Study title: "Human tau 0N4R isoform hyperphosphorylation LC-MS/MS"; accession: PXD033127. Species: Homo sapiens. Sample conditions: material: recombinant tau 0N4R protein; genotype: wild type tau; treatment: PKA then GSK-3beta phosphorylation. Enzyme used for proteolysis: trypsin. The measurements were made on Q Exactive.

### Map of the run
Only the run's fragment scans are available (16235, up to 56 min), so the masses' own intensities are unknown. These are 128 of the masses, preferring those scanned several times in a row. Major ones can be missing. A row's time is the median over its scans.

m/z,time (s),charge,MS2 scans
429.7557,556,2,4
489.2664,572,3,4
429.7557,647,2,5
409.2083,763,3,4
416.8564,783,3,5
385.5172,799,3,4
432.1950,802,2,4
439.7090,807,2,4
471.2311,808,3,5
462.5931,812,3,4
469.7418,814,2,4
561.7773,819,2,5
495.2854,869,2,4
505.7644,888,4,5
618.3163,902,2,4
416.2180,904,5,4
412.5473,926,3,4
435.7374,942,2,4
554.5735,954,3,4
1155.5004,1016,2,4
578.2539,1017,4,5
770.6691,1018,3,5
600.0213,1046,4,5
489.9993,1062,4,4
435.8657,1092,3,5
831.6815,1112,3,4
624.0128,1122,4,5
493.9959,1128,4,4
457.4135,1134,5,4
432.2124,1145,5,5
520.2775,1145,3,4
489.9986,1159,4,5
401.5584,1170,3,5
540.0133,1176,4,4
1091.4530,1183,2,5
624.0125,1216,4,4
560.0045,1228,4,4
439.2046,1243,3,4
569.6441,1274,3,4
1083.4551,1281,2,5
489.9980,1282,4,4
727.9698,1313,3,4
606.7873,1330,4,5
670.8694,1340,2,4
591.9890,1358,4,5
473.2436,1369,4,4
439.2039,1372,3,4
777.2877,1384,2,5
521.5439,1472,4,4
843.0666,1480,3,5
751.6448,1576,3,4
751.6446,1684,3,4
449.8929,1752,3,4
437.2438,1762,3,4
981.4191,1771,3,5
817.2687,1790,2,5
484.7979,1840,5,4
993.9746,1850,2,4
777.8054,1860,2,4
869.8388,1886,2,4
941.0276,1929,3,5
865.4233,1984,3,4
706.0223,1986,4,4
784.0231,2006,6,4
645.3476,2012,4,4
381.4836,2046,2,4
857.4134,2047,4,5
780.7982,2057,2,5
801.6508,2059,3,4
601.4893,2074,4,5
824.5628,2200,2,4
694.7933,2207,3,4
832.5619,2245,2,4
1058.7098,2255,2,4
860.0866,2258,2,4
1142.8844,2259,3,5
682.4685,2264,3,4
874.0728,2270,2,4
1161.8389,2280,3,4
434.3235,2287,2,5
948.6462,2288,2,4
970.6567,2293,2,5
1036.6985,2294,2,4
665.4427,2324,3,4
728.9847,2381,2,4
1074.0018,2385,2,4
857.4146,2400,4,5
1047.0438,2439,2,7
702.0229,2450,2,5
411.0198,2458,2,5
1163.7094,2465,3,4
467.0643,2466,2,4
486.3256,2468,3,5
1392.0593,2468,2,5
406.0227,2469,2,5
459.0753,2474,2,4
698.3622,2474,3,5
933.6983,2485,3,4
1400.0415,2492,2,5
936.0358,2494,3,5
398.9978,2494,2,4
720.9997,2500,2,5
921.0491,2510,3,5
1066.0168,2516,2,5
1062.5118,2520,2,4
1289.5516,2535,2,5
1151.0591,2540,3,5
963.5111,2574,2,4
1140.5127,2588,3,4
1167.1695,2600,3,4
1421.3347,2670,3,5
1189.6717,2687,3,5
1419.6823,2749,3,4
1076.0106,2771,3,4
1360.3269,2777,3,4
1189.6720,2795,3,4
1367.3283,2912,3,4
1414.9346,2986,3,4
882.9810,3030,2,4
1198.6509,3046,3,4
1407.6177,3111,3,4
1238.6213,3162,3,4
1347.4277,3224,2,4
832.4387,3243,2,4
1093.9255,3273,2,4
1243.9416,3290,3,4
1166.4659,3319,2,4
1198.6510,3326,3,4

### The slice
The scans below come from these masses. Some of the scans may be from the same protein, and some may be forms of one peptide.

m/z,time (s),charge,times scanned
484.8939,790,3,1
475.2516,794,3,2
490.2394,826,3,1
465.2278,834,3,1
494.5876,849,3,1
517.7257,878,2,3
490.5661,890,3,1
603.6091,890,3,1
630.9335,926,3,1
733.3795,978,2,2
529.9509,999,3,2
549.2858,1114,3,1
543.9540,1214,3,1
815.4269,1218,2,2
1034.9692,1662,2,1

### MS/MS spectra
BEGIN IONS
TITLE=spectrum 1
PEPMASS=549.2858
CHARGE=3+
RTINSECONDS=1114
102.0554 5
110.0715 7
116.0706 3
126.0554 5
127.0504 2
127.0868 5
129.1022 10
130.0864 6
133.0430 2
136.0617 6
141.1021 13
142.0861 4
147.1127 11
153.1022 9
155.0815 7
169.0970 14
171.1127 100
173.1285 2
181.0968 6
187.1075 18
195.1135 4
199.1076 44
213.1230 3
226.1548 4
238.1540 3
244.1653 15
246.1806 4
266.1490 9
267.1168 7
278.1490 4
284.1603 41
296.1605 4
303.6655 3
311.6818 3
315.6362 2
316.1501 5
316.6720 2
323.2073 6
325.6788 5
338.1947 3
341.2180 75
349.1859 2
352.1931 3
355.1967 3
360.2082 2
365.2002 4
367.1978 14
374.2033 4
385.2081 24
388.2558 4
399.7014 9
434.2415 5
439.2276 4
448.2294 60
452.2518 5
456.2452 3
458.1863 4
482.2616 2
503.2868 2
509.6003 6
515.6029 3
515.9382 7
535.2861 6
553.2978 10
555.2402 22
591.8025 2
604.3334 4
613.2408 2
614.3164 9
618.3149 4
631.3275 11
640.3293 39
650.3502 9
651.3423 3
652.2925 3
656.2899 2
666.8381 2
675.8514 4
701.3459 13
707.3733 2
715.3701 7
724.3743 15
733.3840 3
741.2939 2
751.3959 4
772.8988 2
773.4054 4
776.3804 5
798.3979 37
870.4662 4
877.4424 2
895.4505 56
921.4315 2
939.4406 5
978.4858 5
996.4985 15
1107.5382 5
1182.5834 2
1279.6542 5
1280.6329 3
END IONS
Fragment annotation:
ion	m/z
y1	147.1127
y2	244.1653
y3	341.2180
y3²⁺	171.1127
y6	614.3164
y7	701.3459
y8	798.3979
y8²⁺	399.7014
y9	895.4505
y9²⁺	448.2294
y10	996.4985
y11²⁺	591.8025
y12	1279.6542
y12²⁺	640.3293
y13²⁺	675.8514
y14²⁺	724.3743
y15²⁺	772.8988
y15³⁺	515.6029
b2	199.1076
b3	296.1605
b4	367.1978
b6	650.3502
b6²⁺	325.6788
b7	751.3959
y1-H2O	129.1022
y1-NH3	130.0864
y2-H2O	226.1548
y3-H2O	323.2073
y4-H2O	452.2518
y9-H2O	877.4424
y9-H2O²⁺	439.2276
y10-H2O	978.4858
y12-H2O²⁺	631.3275
y13-H2O²⁺	666.8381
y14-H2O²⁺	715.3701
b2-H2O	181.0968
b3-H2O	278.1490
b4-H2O	349.1859
b6-H2O²⁺	316.6720
b7-H2O	733.3840
internal PA-CO	141.1021
internal PA	169.0970
internal PP	195.1135
internal PPA	266.1490
internal PK(cm)	284.1603
internal APK(cm)	355.1967
internal PK(cm)T	385.2081
internal APK(cm)T	456.2452
internal PSSGE	458.1863
internal PK(cm)TP	482.2616
internal PAPK(cm)T	553.2978
internal PPSSGE	555.2402
imm(E)	102.0554
Call: TPPAPK(cm)TPPSSGEPPK
Conf.: 0.75
Other candidates: none of these (confidence 0.25)
Source protein: Microtubule-associated protein tau (MAPT, P10636), if the peptide is right

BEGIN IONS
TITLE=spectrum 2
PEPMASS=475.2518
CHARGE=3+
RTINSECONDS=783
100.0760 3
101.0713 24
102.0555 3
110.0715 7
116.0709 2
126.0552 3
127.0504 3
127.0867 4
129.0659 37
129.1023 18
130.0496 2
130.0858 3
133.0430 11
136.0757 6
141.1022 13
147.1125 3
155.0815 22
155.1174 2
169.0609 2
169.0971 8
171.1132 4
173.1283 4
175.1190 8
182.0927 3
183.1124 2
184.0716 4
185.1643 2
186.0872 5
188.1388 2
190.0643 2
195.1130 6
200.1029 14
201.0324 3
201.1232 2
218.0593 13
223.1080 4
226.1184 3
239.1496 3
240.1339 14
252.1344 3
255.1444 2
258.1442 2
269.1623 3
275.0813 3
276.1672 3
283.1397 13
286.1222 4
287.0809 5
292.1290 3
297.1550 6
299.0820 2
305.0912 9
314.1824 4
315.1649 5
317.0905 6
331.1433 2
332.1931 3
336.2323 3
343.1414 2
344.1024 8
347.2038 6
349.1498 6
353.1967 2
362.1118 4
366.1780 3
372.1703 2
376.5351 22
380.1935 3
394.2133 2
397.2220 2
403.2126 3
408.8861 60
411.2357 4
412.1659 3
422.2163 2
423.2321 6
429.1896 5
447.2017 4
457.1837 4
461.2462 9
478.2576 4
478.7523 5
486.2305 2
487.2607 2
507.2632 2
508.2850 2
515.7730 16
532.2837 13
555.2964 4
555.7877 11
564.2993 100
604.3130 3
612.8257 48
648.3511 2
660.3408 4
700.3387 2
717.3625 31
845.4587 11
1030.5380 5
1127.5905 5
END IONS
Fragment annotation:
ion	m/z
y1	175.1190
y2	276.1672
y3	347.2038
y4	461.2462
y5	532.2837
y6	660.3408
y7	717.3625
y8	845.4587
y8²⁺	423.2321
y9²⁺	487.2607
y10	1030.5380
y10²⁺	515.7730
y11	1127.5905
y11²⁺	564.2993
y12²⁺	612.8257
y12³⁺	408.8861
b2	129.0659
b3	200.1029
b4	297.1550
y7-NH3	700.3387
y9-H2O²⁺	478.2576
y9-NH3²⁺	478.7523
y10-NH3²⁺	507.2632
y11-H2O²⁺	555.2964
y11-NH3²⁺	555.7877
y12-NH3²⁺	604.3130
b3-H2O	182.0927
a2	101.0713
a4	269.1623
internal PG-CO	127.0867
internal AP-CO	141.1022
internal PG	155.0815
internal AP	169.0971
internal GQ	186.0872
internal PP	195.1130
internal AAP	240.1339
internal PPG	252.1344
internal PGQ	283.1397
internal GQK	314.1824
internal PPGQ	380.1935
internal PGQK	411.2357
internal PPGQK	508.2850
Call: GAAPPGQKGQANATR
Conf.: 0.99
Source protein: Microtubule-associated protein tau (MAPT, P10636)

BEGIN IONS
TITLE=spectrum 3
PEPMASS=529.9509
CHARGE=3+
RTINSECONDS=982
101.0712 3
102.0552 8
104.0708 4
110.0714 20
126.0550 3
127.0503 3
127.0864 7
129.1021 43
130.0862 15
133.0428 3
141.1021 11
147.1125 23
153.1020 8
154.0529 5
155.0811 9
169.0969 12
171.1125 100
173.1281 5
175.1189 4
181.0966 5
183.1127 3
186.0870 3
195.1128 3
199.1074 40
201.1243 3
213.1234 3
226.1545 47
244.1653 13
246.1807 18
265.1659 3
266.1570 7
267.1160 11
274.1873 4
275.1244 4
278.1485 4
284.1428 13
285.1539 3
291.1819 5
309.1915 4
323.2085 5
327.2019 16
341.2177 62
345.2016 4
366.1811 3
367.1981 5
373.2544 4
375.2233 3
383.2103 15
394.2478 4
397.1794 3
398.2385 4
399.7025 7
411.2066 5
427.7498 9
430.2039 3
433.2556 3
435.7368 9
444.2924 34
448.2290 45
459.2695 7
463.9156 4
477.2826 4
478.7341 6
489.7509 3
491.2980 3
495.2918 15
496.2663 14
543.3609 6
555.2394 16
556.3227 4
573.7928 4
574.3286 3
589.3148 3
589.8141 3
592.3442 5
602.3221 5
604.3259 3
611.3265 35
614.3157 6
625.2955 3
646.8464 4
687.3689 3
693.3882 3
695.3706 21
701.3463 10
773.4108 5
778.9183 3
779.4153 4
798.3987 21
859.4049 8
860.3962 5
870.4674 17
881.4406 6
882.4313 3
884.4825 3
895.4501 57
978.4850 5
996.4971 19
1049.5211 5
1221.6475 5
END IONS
Fragment annotation:
ion	m/z
y1	147.1125
y2	244.1653
y3	341.2177
y3²⁺	171.1125
y6	614.3157
y7	701.3463
y8	798.3987
y8²⁺	399.7025
y9	895.4501
y9²⁺	448.2290
y10	996.4971
y12	1221.6475
y12²⁺	611.3265
y13²⁺	646.8464
y14²⁺	695.3706
y14³⁺	463.9156
y15³⁺	496.2663
b2	199.1074
b4	367.1981
b6	592.3442
b7	693.3882
y1-H2O	129.1021
y1-NH3	130.0862
y2-H2O	226.1545
y3-H2O	323.2085
y10-H2O	978.4850
y10-H2O²⁺	489.7509
y12-H2O²⁺	602.3221
b2-H2O	181.0966
b3-H2O	278.1485
b6-H2O	574.3286
b8-NH3	773.4108
b9-NH3	870.4674
b9-NH3²⁺	435.7368
internal PA-CO	141.1021
internal PA	169.0969
internal PP	195.1128
internal PKT-H2O	309.1915
internal PKT	327.2019
internal APKT	398.2385
internal PPAPK	491.2980
internal PAPKT	495.2918
internal PPSSGE	555.2394
imm(E)	102.0552
Call: TPPAPKTPPSSGEPPK
Conf.: 0.99
Source protein: Microtubule-associated protein tau (MAPT, P10636)

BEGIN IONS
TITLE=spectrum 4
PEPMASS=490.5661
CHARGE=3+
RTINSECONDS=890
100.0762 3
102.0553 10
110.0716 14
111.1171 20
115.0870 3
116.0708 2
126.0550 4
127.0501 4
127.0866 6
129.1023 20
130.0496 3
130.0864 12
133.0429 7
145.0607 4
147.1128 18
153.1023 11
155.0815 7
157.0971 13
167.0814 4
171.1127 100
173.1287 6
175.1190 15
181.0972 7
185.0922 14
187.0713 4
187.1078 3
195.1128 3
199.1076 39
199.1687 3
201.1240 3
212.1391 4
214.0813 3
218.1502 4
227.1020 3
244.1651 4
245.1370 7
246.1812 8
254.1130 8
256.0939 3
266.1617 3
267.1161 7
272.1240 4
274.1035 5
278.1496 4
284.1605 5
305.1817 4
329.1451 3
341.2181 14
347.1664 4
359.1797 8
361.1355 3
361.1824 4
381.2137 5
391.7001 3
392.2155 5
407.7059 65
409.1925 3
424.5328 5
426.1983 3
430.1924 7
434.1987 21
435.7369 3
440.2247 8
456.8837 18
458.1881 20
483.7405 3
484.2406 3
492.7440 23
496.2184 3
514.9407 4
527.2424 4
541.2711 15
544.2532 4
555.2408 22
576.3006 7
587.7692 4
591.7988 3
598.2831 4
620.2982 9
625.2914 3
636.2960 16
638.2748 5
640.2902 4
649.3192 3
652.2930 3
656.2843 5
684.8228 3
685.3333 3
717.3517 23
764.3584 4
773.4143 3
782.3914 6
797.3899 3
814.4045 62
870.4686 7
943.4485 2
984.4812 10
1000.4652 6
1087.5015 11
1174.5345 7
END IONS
Fragment annotation:
ion	m/z
y1	175.1190
y3	347.1664
y4	434.1987
y5	620.2982
y6	717.3517
y6²⁺	359.1797
y7	814.4045
y7²⁺	407.7059
y8	943.4485
y9	1000.4652
y10	1087.5015
y10²⁺	544.2532
y11	1174.5345
y11²⁺	587.7692
y12²⁺	636.2960
y12³⁺	424.5328
y13²⁺	684.8228
y13³⁺	456.8837
b2	199.1076
b6	527.2424
b7	656.2843
b2-H2O	181.0972
b3-H2O	278.1496
b7-H2O	638.2748
a2	171.1127
internal SG-H2O	127.0501
internal SG	145.0607
internal PS-CO	157.0971
internal PS-H2O	167.0814
internal PS	185.0922
internal GE	187.0713
internal PP	195.1128
internal EP	227.1020
internal PSS-H2O	254.1130
internal SGE-H2O	256.0939
internal PSS	272.1240
internal SGE	274.1035
internal PK(cm)	284.1605
internal PSSG	329.1451
internal SSGE	361.1355
internal PPK(cm)	381.2137
internal PPSSG	426.1983
internal PSSGE	458.1881
internal PPSSGE	555.2408
internal PPK(cm)SGD	640.2902
imm(E)	102.0553
Call: TPPSSGEPPK(cm)SGDR
Conf.: 0.75
Other candidates: none of these (confidence 0.25)
Source protein: Microtubule-associated protein tau (MAPT, P10636), if the peptide is right

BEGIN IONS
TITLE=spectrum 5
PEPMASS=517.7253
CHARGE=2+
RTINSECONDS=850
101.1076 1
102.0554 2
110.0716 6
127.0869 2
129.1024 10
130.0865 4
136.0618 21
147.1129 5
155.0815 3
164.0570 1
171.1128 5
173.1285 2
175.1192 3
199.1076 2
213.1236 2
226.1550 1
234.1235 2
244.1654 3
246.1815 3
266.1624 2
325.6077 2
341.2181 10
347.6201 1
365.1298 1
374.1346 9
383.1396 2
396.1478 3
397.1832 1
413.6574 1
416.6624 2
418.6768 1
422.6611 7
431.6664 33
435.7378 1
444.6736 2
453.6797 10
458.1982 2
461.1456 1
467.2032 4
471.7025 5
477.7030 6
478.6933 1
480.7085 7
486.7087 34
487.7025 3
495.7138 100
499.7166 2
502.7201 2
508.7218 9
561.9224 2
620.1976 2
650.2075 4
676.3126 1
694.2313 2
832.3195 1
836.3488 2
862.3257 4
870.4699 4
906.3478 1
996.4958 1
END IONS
Fragment annotation:
ion	m/z
y1	147.1129
y2	244.1654
y3	341.2181
y8	836.3488
y8²⁺	418.6768
y9²⁺	467.2032
b2	199.1076
b7	694.2313
y1-H2O	129.1024
y1-NH3	130.0865
y2-H2O	226.1550
y9-H2O²⁺	458.1982
a2	171.1128
precursor-H2O²⁺	508.7218
imm(K)	101.1076
Call: TPPSSGEPPK and a calcium ion in place of two protons (+37.947 Da), position not fixed by the fragments
Conf.: 0.40
Other candidates: none of these (confidence 0.60)
Source protein: Microtubule-associated protein tau (MAPT, P10636), if the peptide is right

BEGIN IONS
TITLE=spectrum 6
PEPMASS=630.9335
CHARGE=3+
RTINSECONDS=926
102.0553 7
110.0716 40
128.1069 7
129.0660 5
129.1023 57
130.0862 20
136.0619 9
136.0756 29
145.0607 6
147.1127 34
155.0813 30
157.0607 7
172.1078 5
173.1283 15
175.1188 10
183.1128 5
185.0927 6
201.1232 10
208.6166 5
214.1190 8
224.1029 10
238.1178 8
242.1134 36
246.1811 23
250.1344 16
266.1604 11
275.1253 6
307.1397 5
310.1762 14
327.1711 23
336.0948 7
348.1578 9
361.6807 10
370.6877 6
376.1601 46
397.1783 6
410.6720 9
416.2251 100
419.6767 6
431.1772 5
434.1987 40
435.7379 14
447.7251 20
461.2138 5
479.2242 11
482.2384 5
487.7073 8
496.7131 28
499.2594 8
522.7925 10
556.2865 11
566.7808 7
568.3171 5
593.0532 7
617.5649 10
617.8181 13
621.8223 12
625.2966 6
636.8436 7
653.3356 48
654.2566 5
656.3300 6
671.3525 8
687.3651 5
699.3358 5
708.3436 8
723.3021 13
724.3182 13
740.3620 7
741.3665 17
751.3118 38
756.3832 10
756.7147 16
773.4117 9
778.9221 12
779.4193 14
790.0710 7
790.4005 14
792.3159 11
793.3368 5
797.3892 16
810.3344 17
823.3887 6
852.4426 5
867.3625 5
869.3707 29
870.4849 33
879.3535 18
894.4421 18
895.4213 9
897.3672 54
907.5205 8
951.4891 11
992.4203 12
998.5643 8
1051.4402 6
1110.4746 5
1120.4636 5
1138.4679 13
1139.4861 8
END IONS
Fragment annotation:
ion	m/z
y1	175.1188
y4	416.2251
y4²⁺	208.6166
y6	654.2566
y7	751.3118
y7²⁺	376.1601
y8²⁺	419.6767
y10	992.4203
y10²⁺	496.7131
b2	145.0607
b7	723.3021
b8	810.3344
b9	897.3672
b11	1051.4402
b12	1138.4679
y5-H3PO4	499.2594
y5-H3PO4²⁺	250.1344
y6-H3PO4	556.2865
y7-H3PO4	653.3356
y7-H3PO4²⁺	327.1711
y8-H3PO4	740.3620
y8-H3PO4²⁺	370.6877
y8-H2O²⁺	410.6720
y9-H3PO4	797.3892
y10-H3PO4	894.4421
y10-H3PO4²⁺	447.7251
y10-H2O²⁺	487.7073
b9-H2O	879.3535
b12-H2O	1120.4636
a9	869.3707
a12	1110.4746
internal PG	155.0813
internal SP	185.0927
internal SPG-H2O	224.1029
internal SPG	242.1134
internal PGT(ph)	336.0948
imm(Y)	136.0756
y8-H3PO4 iso1	741.3665
Call: SGDRSGYSSPGSPGT(ph)PGSR as its M+2 isotope
Conf.: 0.99
Source protein: Microtubule-associated protein tau (MAPT, P10636)

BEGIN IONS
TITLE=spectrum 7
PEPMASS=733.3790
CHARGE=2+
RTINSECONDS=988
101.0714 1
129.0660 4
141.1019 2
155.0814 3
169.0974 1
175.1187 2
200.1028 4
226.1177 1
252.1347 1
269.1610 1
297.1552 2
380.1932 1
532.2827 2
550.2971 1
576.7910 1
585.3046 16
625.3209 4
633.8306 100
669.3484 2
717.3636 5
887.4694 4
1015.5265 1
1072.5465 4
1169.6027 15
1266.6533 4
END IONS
Compared with scan 2, the neutral mass is about 42.01 Da heavier. The peaks in common include scan 2's b2, b3, b4, y1, y5 and y7. Shifted by that mass, divided by the ion's charge: that scan's y8 to 887.4694, y10 to 1072.5465, y11 to 1169.6027, y11²⁺ to 585.3046, y12²⁺ to 633.8306.
Fragment annotation:
ion	m/z
y1	175.1187
y5	532.2827
y7	717.3636
y8	887.4694
y9	1015.5265
y10	1072.5465
y11	1169.6027
y11²⁺	585.3046
y12	1266.6533
y12²⁺	633.8306
y13²⁺	669.3484
b2	129.0660
b3	200.1028
b4	297.1552
y11-NH3²⁺	576.7910
y12-NH3²⁺	625.3209
a2	101.0714
a4	269.1610
internal AP-CO	141.1019
internal PG	155.0814
internal AP	169.0974
internal PPG	252.1347
internal PPGQ	380.1932
internal PPGQK(ac)	550.2971
Call: GAAPPGQK(ac)GQANATR
Conf.: 0.90
Source protein: Microtubule-associated protein tau (MAPT, P10636)

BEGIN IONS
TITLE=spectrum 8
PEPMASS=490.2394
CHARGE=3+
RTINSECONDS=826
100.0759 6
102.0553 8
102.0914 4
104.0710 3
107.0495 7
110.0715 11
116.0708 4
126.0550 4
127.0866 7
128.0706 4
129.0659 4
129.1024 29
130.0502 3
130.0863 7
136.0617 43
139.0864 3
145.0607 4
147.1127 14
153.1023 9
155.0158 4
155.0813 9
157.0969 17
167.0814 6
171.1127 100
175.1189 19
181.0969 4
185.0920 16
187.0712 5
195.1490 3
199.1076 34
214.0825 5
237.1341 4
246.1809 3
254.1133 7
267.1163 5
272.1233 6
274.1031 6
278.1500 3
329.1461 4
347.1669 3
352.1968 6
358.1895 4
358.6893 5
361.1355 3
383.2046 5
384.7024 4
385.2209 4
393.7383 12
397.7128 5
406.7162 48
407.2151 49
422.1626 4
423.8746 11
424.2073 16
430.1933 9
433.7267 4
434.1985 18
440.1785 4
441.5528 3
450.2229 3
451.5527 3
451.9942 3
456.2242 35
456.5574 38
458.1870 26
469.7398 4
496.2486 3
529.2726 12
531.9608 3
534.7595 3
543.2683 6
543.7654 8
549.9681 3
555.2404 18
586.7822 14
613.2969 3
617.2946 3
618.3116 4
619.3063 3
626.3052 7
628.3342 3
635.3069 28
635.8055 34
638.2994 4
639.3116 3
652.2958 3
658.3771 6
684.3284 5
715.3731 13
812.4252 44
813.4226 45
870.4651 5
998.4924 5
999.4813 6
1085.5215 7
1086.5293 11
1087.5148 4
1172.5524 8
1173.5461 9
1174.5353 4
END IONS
Fragment annotation:
ion	m/z
y1	175.1189
y3	347.1669
y4	434.1985
y5	619.3063
y6²⁺	358.6893
y7	813.4226
y7²⁺	407.2151
y9	999.4813
y10	1086.5293
y10²⁺	543.7654
y11	1173.5461
y12²⁺	635.8055
y12³⁺	424.2073
y13²⁺	684.3284
y13³⁺	456.5574
b2	199.1076
y10-H2O²⁺	534.7595
b2-H2O	181.0969
b3-H2O	278.1500
a2	171.1127
internal PSS-H2O	254.1133
internal PSS	272.1233
internal SGE	274.1031
internal PSSG	329.1461
internal SSGE	361.1355
internal PSSGE	458.1870
internal PPSSGE	555.2404
internal PPK(cam)SGD	639.3116
imm(E)	102.0553
Call: TPPSSGEPPK(cam)SGDR
Conf.: 0.90
Source protein: Microtubule-associated protein tau (MAPT, P10636)

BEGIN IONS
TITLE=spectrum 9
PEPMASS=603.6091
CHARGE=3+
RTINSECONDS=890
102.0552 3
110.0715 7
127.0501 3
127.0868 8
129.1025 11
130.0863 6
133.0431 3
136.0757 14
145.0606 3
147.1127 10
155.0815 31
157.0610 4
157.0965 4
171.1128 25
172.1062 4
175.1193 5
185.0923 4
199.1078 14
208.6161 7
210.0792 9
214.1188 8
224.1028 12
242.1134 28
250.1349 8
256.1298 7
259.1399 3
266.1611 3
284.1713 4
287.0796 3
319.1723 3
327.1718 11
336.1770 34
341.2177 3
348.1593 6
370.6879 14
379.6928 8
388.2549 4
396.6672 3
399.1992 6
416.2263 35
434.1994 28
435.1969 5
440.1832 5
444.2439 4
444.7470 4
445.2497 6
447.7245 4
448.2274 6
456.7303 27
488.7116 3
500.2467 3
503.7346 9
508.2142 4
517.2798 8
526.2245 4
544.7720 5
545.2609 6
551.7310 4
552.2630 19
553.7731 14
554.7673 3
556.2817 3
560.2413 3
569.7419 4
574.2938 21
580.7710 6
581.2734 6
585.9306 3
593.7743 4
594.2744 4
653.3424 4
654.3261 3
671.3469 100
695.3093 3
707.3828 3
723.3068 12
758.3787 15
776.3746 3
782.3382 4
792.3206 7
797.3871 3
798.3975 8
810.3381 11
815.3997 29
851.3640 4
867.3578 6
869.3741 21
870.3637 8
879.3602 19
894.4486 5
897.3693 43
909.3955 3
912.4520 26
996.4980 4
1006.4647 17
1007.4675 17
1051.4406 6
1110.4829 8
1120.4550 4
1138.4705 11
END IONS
Fragment annotation:
ion	m/z
y1	175.1193
y3	319.1723
y4	416.2263
y4²⁺	208.6161
y5²⁺	259.1399
y6	574.2938
y7	671.3469
y7²⁺	336.1770
y8	758.3787
y8²⁺	379.6928
y9	815.3997
y10	912.4520
y10²⁺	456.7303
y11²⁺	500.2467
b2	145.0606
b6	560.2413
b7	723.3068
b8	810.3381
b9	897.3693
b11	1051.4406
b11²⁺	526.2245
b12	1138.4705
b12²⁺	569.7419
y4-NH3	399.1992
y5-H2O²⁺	250.1349
y6-H2O	556.2817
y7-H2O	653.3424
y7-NH3	654.3261
y7-H2O²⁺	327.1718
y8-H2O²⁺	370.6879
y9-H2O	797.3871
y10-H2O	894.4486
y10-H2O²⁺	447.7245
b2-H2O	127.0501
b8-H2O	792.3206
b8-H2O²⁺	396.6672
b9-H2O	879.3602
b9-H2O²⁺	440.1832
b10-H2O²⁺	488.7116
b12-H2O	1120.4550
a7	695.3093
a8	782.3382
a9	869.3741
a12	1110.4829
internal PG-CO	127.0868
internal PG	155.0815
internal SP-CO	157.0965
internal TP-CO	171.1128
internal SP	185.0923
internal TP	199.1078
internal SPG-H2O	224.1028
internal SPG	242.1134
internal PGT	256.1298
imm(Y)	136.0757
Call: SGDRSGYSSPGSPGTPGSR
Conf.: 0.99
Source protein: Microtubule-associated protein tau (MAPT, P10636)

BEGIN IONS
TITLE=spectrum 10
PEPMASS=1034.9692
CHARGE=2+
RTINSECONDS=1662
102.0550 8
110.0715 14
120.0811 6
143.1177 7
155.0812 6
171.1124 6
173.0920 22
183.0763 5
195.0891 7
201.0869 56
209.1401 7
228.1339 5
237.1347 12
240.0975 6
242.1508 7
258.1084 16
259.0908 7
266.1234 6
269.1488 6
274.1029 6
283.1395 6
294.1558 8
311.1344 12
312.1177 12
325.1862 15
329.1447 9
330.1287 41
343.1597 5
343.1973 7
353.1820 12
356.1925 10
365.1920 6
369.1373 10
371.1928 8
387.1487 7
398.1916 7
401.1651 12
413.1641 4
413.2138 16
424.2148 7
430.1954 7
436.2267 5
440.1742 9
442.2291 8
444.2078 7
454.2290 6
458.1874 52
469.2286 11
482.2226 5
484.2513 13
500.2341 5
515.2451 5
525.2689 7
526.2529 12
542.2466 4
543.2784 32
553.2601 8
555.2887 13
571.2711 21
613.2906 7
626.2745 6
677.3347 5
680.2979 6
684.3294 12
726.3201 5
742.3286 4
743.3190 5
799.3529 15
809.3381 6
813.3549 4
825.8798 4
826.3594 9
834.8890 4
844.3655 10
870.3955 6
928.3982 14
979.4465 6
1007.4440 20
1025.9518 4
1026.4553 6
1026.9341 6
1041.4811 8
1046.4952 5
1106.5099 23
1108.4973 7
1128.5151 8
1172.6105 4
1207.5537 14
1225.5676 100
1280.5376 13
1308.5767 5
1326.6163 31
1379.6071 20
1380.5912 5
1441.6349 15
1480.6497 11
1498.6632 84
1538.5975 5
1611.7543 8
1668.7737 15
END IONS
Fragment annotation:
ion	m/z
y3	356.1925
y4	413.2138
y5	484.2513
y6	555.2887
y7	684.3294
y8	799.3529
y9	928.3982
y10	1041.4811
y11	1128.5151
y12	1225.5676
y12²⁺	613.2906
y13	1326.6163
y14	1441.6349
y15	1498.6632
y16	1611.7543
y17	1668.7737
y17²⁺	834.8890
b2	201.0869
b3	330.1287
b4	401.1651
b5	458.1874
b6	571.2711
b8	743.3190
b9	844.3655
y1-H2O	102.0550
y12-H2O	1207.5537
y15-H2O	1480.6497
y17-H2O²⁺	825.8798
b2-H2O	183.0763
b3-H2O	312.1177
b5-H2O	440.1742
b6-H2O	553.2601
b9-H2O	826.3594
a2	173.0920
a5	430.1954
a6	543.2784
precursor-NH3²⁺	1026.4553
internal GI-CO	143.1177
internal GI	171.1124
internal GH	195.0891
internal HV-CO	209.1401
internal GIG	228.1339
internal HV	237.1347
internal EAG-H2O	240.0975
internal AGI	242.1508
internal EAG	258.1084
internal EE	259.0908
internal AGH	266.1234
internal GDT	274.1029
internal GHV	294.1558
internal EAAG	329.1447
internal GIGD	343.1597
internal AGHV	365.1920
internal EAGI	371.1928
internal EEAG	387.1487
internal PSLED	542.2466
imm(H)	110.0715
Call: AEEAGIGDTPSLEDEAAGHVT
Conf.: 0.99
Source protein: Microtubule-associated protein tau (MAPT, P10636)

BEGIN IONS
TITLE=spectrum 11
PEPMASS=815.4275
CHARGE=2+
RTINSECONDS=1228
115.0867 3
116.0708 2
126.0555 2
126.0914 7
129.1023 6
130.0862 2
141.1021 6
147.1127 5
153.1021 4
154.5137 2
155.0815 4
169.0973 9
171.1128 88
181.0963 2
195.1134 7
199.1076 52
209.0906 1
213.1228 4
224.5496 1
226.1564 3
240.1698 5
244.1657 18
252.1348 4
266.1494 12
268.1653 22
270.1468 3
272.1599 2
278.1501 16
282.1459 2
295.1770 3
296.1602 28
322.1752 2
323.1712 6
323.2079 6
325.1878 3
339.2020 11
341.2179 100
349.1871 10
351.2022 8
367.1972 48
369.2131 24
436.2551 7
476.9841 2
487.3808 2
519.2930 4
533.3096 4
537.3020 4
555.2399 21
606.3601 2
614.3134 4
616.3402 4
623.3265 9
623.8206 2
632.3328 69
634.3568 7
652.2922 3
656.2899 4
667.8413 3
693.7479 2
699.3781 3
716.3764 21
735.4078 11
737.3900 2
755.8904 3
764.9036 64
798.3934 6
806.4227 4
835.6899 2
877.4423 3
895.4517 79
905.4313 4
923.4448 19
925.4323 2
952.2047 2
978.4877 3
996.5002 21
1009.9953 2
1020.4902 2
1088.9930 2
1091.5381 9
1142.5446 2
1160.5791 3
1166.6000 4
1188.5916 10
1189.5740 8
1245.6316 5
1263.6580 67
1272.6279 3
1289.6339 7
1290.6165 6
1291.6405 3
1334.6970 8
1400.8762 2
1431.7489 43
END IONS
Compared with scan 3, the neutral mass is about 42.01 Da heavier. The peaks in common include that scan's b4, y1, y2, y3, y6, y8, y9 and y10. Moved by the same mass, divided by the ion's charge: scan 3's b6 to 634.3568, b7 to 735.4078, y12 to 1263.6580, y12²⁺ to 632.3328, y14²⁺ to 716.3764.
Fragment annotation:
ion	m/z
y1	147.1127
y2	244.1657
y3	341.2179
y6	614.3134
y8	798.3934
y9	895.4517
y10	996.5002
y11	1166.6000
y12	1263.6580
y12²⁺	632.3328
y13	1334.6970
y14	1431.7489
y14²⁺	716.3764
y15²⁺	764.9036
b2	199.1076
b3	296.1602
b4	367.1972
b6	634.3568
b7	735.4078
b13	1289.6339
y1-H2O	129.1023
y1-NH3	130.0862
y2-H2O	226.1564
y3-H2O	323.2079
y9-H2O	877.4423
y10-H2O	978.4877
y12-H2O²⁺	623.3265
y12-NH3²⁺	623.8206
b2-H2O	181.0963
b3-H2O	278.1501
b4-H2O	349.1871
b6-H2O	616.3402
a2	171.1128
a3	268.1653
a4	339.2020
a6	606.3601
precursor-H2O²⁺	806.4227
internal PA-CO	141.1021
internal PA	169.0973
internal PP	195.1134
internal PPA	266.1494
internal K(ac)T	272.1599
internal PPS	282.1459
internal PK(ac)T-H2O	351.2022
internal PK(ac)T	369.2131
internal PAPK(ac)	436.2551
internal PPAPK(ac)	533.3096
internal PAPK(ac)T	537.3020
internal PPSSGE	555.2399
imm(K(ac)-NH3)	126.0914
Call: TPPAPK(ac)TPPSSGEPPK
Conf.: 0.90
Source protein: Microtubule-associated protein tau (MAPT, P10636)

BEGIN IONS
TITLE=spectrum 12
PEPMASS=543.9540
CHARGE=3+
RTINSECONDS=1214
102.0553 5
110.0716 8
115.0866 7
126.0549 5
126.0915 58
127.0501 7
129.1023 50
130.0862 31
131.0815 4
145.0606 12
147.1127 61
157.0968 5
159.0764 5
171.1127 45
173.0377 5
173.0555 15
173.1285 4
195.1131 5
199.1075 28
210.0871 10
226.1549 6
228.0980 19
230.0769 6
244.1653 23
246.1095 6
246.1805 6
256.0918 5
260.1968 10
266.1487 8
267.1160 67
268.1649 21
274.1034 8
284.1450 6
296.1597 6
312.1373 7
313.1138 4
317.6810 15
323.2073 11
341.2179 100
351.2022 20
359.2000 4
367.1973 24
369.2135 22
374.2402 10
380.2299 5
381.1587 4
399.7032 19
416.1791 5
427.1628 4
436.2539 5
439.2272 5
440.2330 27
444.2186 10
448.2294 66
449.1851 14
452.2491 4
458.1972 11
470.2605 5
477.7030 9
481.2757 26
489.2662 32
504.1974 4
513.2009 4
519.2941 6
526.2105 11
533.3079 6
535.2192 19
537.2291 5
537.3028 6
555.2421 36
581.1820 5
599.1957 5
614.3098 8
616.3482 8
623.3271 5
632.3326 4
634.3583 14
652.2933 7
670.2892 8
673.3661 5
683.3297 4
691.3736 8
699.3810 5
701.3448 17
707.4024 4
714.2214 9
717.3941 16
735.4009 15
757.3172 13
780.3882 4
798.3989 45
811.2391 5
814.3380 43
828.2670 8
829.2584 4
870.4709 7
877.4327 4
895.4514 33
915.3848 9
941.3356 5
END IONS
Same neutral mass as scan 11, at another charge and at about the same time. The peaks in common include scan 11's b7, y1, y2, y3, y6, y8, y9 and y12²⁺.
Fragment annotation:
ion	m/z
y1	147.1127
y2	244.1653
y3	341.2179
y3²⁺	171.1127
y4	470.2605
y6	614.3098
y7	701.3448
y8	798.3989
y8²⁺	399.7032
y9	895.4514
y9²⁺	448.2294
y12²⁺	632.3326
b2	199.1075
b3	296.1597
b4	367.1973
b6	634.3583
b6²⁺	317.6810
b7	735.4009
y1-H2O	129.1023
y1-NH3	130.0862
y2-H2O	226.1549
y3-H2O	323.2073
y4-H2O	452.2491
y7-H2O	683.3297
y8-H2O	780.3882
y9-H2O	877.4327
y9-H2O²⁺	439.2272
y12-H2O²⁺	623.3271
b6-H2O	616.3482
b7-H2O	717.3941
b7-H2O²⁺	359.2000
a3	268.1649
internal SG-H2O	127.0501
internal SG	145.0606
internal PP	195.1131
internal SGE-H2O	256.0918
internal PPA	266.1487
internal SGE	274.1034
internal PK(ac)T-H2O	351.2022
internal PK(ac)T	369.2135
internal PAPK(ac)	436.2539
internal PPAPK(ac)	533.3079
internal PAPK(ac)T	537.3028
internal PPSSGE	555.2421
imm(E)	102.0553
imm(K(ac)-NH3)	126.0915
Call: TPPAPK(ac)TPPSSGEPPK
Conf.: 0.90
Source protein: Microtubule-associated protein tau (MAPT, P10636)

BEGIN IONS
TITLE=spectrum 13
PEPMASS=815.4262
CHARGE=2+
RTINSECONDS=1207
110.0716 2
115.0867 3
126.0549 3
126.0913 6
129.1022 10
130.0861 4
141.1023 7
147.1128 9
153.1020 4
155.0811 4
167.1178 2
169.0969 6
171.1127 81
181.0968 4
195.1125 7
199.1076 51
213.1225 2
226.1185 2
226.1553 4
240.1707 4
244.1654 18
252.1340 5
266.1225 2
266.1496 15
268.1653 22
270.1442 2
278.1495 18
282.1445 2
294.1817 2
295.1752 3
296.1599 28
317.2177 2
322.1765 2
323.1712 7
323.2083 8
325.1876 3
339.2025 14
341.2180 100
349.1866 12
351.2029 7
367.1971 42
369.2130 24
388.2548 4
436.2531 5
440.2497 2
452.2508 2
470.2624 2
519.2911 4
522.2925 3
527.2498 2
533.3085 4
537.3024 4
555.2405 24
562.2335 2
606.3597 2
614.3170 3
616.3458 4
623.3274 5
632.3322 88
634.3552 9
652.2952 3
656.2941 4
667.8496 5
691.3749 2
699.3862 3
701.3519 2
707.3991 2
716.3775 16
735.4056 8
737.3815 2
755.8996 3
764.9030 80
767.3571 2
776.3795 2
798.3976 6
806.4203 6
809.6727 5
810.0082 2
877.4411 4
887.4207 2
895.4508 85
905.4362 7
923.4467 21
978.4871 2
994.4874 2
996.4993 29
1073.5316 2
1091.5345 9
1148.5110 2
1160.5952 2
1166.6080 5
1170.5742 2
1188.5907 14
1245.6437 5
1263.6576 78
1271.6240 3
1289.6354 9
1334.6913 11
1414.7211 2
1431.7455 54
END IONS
Same neutral mass as scan 12, in a different charge state and at about the same time. Recurring here: scan 12's y2, y3, y4, y6, y7, y8, y9 and y12²⁺.
Fragment annotation:
ion	m/z
y1	147.1128
y2	244.1654
y3	341.2180
y4	470.2624
y6	614.3170
y7	701.3519
y8	798.3976
y9	895.4508
y10	996.4993
y11	1166.6080
y12	1263.6576
y12²⁺	632.3322
y13	1334.6913
y13²⁺	667.8496
y14	1431.7455
y14²⁺	716.3775
y15²⁺	764.9030
b2	199.1076
b3	296.1599
b4	367.1971
b6	634.3552
b7	735.4056
b12	1160.5952
b13	1289.6354
y1-H2O	129.1022
y1-NH3	130.0861
y2-H2O	226.1553
y3-H2O	323.2083
y4-H2O	452.2508
y9-H2O	877.4411
y10-H2O	978.4871
y12-H2O	1245.6437
y12-H2O²⁺	623.3274
y14-NH3	1414.7211
y15-H2O²⁺	755.8996
b2-H2O	181.0968
b3-H2O	278.1495
b4-H2O	349.1866
b6-H2O	616.3458
b13-H2O	1271.6240
a2	171.1127
a3	268.1653
a4	339.2025
a6	606.3597
precursor-H2O²⁺	806.4203
internal PA-CO	141.1023
internal PP-CO	167.1178
internal PA	169.0969
internal PP	195.1125
internal PPA	266.1496
internal PPS	282.1445
internal PK(ac)T-H2O	351.2029
internal PK(ac)T	369.2130
internal PAPK(ac)	436.2531
internal APK(ac)T	440.2497
internal PPAPK(ac)	533.3085
internal PAPK(ac)T	537.3024
internal PPSSGE	555.2405
imm(K(ac)-NH3)	126.0913
Call: TPPAPK(ac)TPPSSGEPPK
Conf.: 0.90
Source protein: Microtubule-associated protein tau (MAPT, P10636)

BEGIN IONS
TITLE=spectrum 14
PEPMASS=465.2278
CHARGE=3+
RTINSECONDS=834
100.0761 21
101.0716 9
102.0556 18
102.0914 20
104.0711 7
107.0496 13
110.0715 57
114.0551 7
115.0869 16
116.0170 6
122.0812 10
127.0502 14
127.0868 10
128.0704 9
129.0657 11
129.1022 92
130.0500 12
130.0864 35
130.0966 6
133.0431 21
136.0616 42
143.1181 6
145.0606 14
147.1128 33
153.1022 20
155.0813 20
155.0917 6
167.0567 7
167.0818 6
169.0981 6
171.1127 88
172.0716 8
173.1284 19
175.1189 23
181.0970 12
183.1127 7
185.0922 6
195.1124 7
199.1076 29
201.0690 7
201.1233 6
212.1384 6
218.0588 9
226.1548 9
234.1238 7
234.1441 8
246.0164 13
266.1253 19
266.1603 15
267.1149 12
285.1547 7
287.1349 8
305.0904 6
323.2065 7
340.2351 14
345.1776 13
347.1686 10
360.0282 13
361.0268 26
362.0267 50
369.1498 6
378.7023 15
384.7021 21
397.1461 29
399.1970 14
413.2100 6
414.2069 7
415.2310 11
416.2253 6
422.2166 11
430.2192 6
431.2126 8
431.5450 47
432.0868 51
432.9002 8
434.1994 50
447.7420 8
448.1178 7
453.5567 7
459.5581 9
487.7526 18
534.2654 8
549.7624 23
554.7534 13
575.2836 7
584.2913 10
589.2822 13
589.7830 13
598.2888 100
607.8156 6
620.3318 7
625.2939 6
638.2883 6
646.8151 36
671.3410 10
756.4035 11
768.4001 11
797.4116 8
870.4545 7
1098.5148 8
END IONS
Fragment annotation:
ion	m/z
y1	175.1189
y3	347.1686
y4	434.1994
y7	756.4035
y7²⁺	378.7023
y11	1098.5148
y11²⁺	549.7624
y12²⁺	598.2888
y12³⁺	399.1970
y13²⁺	646.8151
y13³⁺	431.5450
b2	199.1076
y12-H2O²⁺	589.2822
b2-H2O	181.0970
a2	171.1127
internal PPK	323.2065
imm(E)	102.0556
y12-H2O²⁺ iso1	589.7830
Call: TPPS(-h2o)SGEPPKSGDR
Conf.: 0.30
Other candidates: TPPSS(-h2o)GEPPKSGDR (confidence 0.30); TPPSSGE(-h2o)PPKSGDR (confidence 0.30)
Positional isomers that this scan does not fully resolve.
Source protein: Microtubule-associated protein tau (MAPT, P10636)

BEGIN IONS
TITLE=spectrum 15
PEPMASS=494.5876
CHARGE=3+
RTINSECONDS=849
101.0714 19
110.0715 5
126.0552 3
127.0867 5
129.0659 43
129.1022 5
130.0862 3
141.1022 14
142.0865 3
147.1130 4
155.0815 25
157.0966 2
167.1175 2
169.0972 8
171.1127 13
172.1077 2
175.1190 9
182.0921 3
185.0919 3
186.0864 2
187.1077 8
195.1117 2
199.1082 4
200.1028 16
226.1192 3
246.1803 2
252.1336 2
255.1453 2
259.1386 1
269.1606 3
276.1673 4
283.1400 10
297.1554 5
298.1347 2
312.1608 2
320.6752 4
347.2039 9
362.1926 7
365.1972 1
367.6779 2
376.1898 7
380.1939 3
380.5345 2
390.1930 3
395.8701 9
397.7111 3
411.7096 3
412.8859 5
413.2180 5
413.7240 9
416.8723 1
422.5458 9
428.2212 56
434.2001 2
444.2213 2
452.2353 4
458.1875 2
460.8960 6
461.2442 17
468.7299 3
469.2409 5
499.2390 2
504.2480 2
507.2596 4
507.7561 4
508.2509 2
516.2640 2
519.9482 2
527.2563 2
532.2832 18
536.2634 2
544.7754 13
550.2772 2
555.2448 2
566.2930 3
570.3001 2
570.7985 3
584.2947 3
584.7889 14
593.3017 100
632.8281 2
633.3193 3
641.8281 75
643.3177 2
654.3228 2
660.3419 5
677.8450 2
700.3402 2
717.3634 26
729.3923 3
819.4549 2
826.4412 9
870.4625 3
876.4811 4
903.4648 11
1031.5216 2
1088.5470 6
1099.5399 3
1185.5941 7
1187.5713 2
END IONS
Relative to scan 2, this peptide measures about 58.01 Da heavier. Recurring here: scan 2's b4, y1, y2, y3, y4, y5, y6 and y7. Moved by the same mass, divided by the ion's charge: scan 2's y8 to 903.4648, y8²⁺ to 452.2353, y9²⁺ to 516.2640, y10 to 1088.5470, y10²⁺ to 544.7754.
Fragment annotation:
ion	m/z
y1	175.1190
y2	276.1673
y3	347.2039
y4	461.2442
y5	532.2832
y6	660.3419
y7	717.3634
y8	903.4648
y8²⁺	452.2353
y9	1031.5216
y9²⁺	516.2640
y10	1088.5470
y10²⁺	544.7754
y11	1185.5941
y11²⁺	593.3017
y12²⁺	641.8281
y12³⁺	428.2212
b2	129.0659
b3	200.1028
b4	297.1554
b9²⁺	411.7096
b14²⁺	654.3228
y2-NH3	259.1386
y4-NH3	444.2213
y6-NH3	643.3177
y7-NH3	700.3402
y9-H2O²⁺	507.2596
y9-NH3²⁺	507.7561
y10-NH3²⁺	536.2634
y11-H2O²⁺	584.2947
y11-NH3²⁺	584.7889
y12-H2O²⁺	632.8281
y12-NH3²⁺	633.3193
b3-H2O	182.0921
a2	101.0714
a3	172.1077
a4	269.1606
internal PG-CO	127.0867
internal AP-CO	141.1022
internal PG	155.0815
internal PP-CO	167.1175
internal AP	169.0972
internal GQ	186.0864
internal PP	195.1117
internal PPG	252.1336
internal PGQ	283.1400
internal PPGQ	380.1939
internal PGQK(cm)	469.2409
internal PPGQK(cm)	566.2930
Call: GAAPPGQK(cm)GQANATR
Conf.: 0.75
Other candidates: none of these (confidence 0.25)
Source protein: Microtubule-associated protein tau (MAPT, P10636), if the peptide is right

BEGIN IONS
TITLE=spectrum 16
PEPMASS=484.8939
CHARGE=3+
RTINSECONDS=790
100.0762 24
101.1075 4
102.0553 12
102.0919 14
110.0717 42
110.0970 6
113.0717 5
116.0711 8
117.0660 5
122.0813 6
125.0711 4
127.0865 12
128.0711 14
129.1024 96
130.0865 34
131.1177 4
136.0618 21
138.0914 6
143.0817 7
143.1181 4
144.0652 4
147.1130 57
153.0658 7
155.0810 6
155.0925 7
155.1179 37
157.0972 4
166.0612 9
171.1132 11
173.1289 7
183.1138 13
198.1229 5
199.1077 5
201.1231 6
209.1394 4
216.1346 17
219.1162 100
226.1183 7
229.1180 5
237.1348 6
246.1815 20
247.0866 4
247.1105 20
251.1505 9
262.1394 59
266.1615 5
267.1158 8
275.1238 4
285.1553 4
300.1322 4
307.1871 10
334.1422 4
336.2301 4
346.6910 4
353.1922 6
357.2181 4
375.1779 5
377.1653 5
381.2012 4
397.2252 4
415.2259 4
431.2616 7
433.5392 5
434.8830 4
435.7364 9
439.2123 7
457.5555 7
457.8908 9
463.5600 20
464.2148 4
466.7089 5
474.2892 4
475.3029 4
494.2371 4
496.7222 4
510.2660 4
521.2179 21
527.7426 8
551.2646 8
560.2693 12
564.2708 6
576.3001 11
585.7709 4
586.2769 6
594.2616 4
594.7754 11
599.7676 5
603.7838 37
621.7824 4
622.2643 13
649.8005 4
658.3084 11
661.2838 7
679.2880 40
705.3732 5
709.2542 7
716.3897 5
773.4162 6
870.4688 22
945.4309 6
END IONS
Fragment annotation:
ion	m/z
y1	147.1130
y2	262.1394
y3	377.1653
y5	521.2179
y6	622.2643
y7	679.2880
y11²⁺	560.2693
y12²⁺	603.7838
b2	247.1105
b3	334.1422
y1-H2O	129.1024
y1-NH3	130.0865
y7-H2O	661.2838
y11-H2O²⁺	551.2646
y12-H2O²⁺	594.7754
b2-CH4SO	183.1138
a2	219.1162
precursor-CH4SO³⁺	463.5600
internal SKS(-h2o)	285.1553
imm(K)	101.1075
Call: M(ox)VSKS(-h2o)KDGTGSDDK
Conf.: 0.45
Other candidates: M(ox)VSKSKD(-h2o)GTGSDDK (confidence 0.40); none of these (confidence 0.15)
Positional isomers that this scan does not fully resolve.
Source protein: Microtubule-associated protein tau (MAPT, P10636)

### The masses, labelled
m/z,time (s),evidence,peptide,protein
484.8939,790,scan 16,M(ox)VSKS(-h2o)KDGTGSDDK (site uncertain),MAPT
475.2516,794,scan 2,GAAPPGQKGQANATR,MAPT
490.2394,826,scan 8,TPPSSGEPPK(cam)SGDR,MAPT
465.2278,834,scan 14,TPPS(-h2o)SGEPPKSGDR (site uncertain),MAPT
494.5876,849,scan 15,GAAPPGQK(cm)GQANATR (uncertain),"MAPT, if the peptide is right"
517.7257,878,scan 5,"TPPSSGEPPK, carrying a calcium ion in place of two protons (+37.947 Da) at an undetermined site (only a guess)","MAPT, if the peptide is right"
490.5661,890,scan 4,TPPSSGEPPK(cm)SGDR (uncertain),"MAPT, if the peptide is right"
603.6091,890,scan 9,SGDRSGYSSPGSPGTPGSR,MAPT
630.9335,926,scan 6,SGDRSGYSSPGSPGT(ph)PGSR as its M+2 isotope,MAPT
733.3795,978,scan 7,GAAPPGQK(ac)GQANATR,MAPT
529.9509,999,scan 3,TPPAPKTPPSSGEPPK,MAPT
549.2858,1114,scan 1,TPPAPK(cm)TPPSSGEPPK (uncertain),"MAPT, if the peptide is right"
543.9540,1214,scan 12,TPPAPK(ac)TPPSSGEPPK,MAPT
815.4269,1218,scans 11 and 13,TPPAPK(ac)TPPSSGEPPK,MAPT
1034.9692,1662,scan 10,AEEAGIGDTPSLEDEAAGHVT,MAPT

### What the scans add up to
- Scans 2, 3, 6, 7, 8, 9, 10, 11, 12, 13, 14 and 16: 6 peptides of Microtubule-associated protein tau (MAPT, P10636). These scans cover residues 103-123, 378-391, 473-487 and 492-526 of its 758 residues. Scans 1, 4, 5 and 15 may belong here too.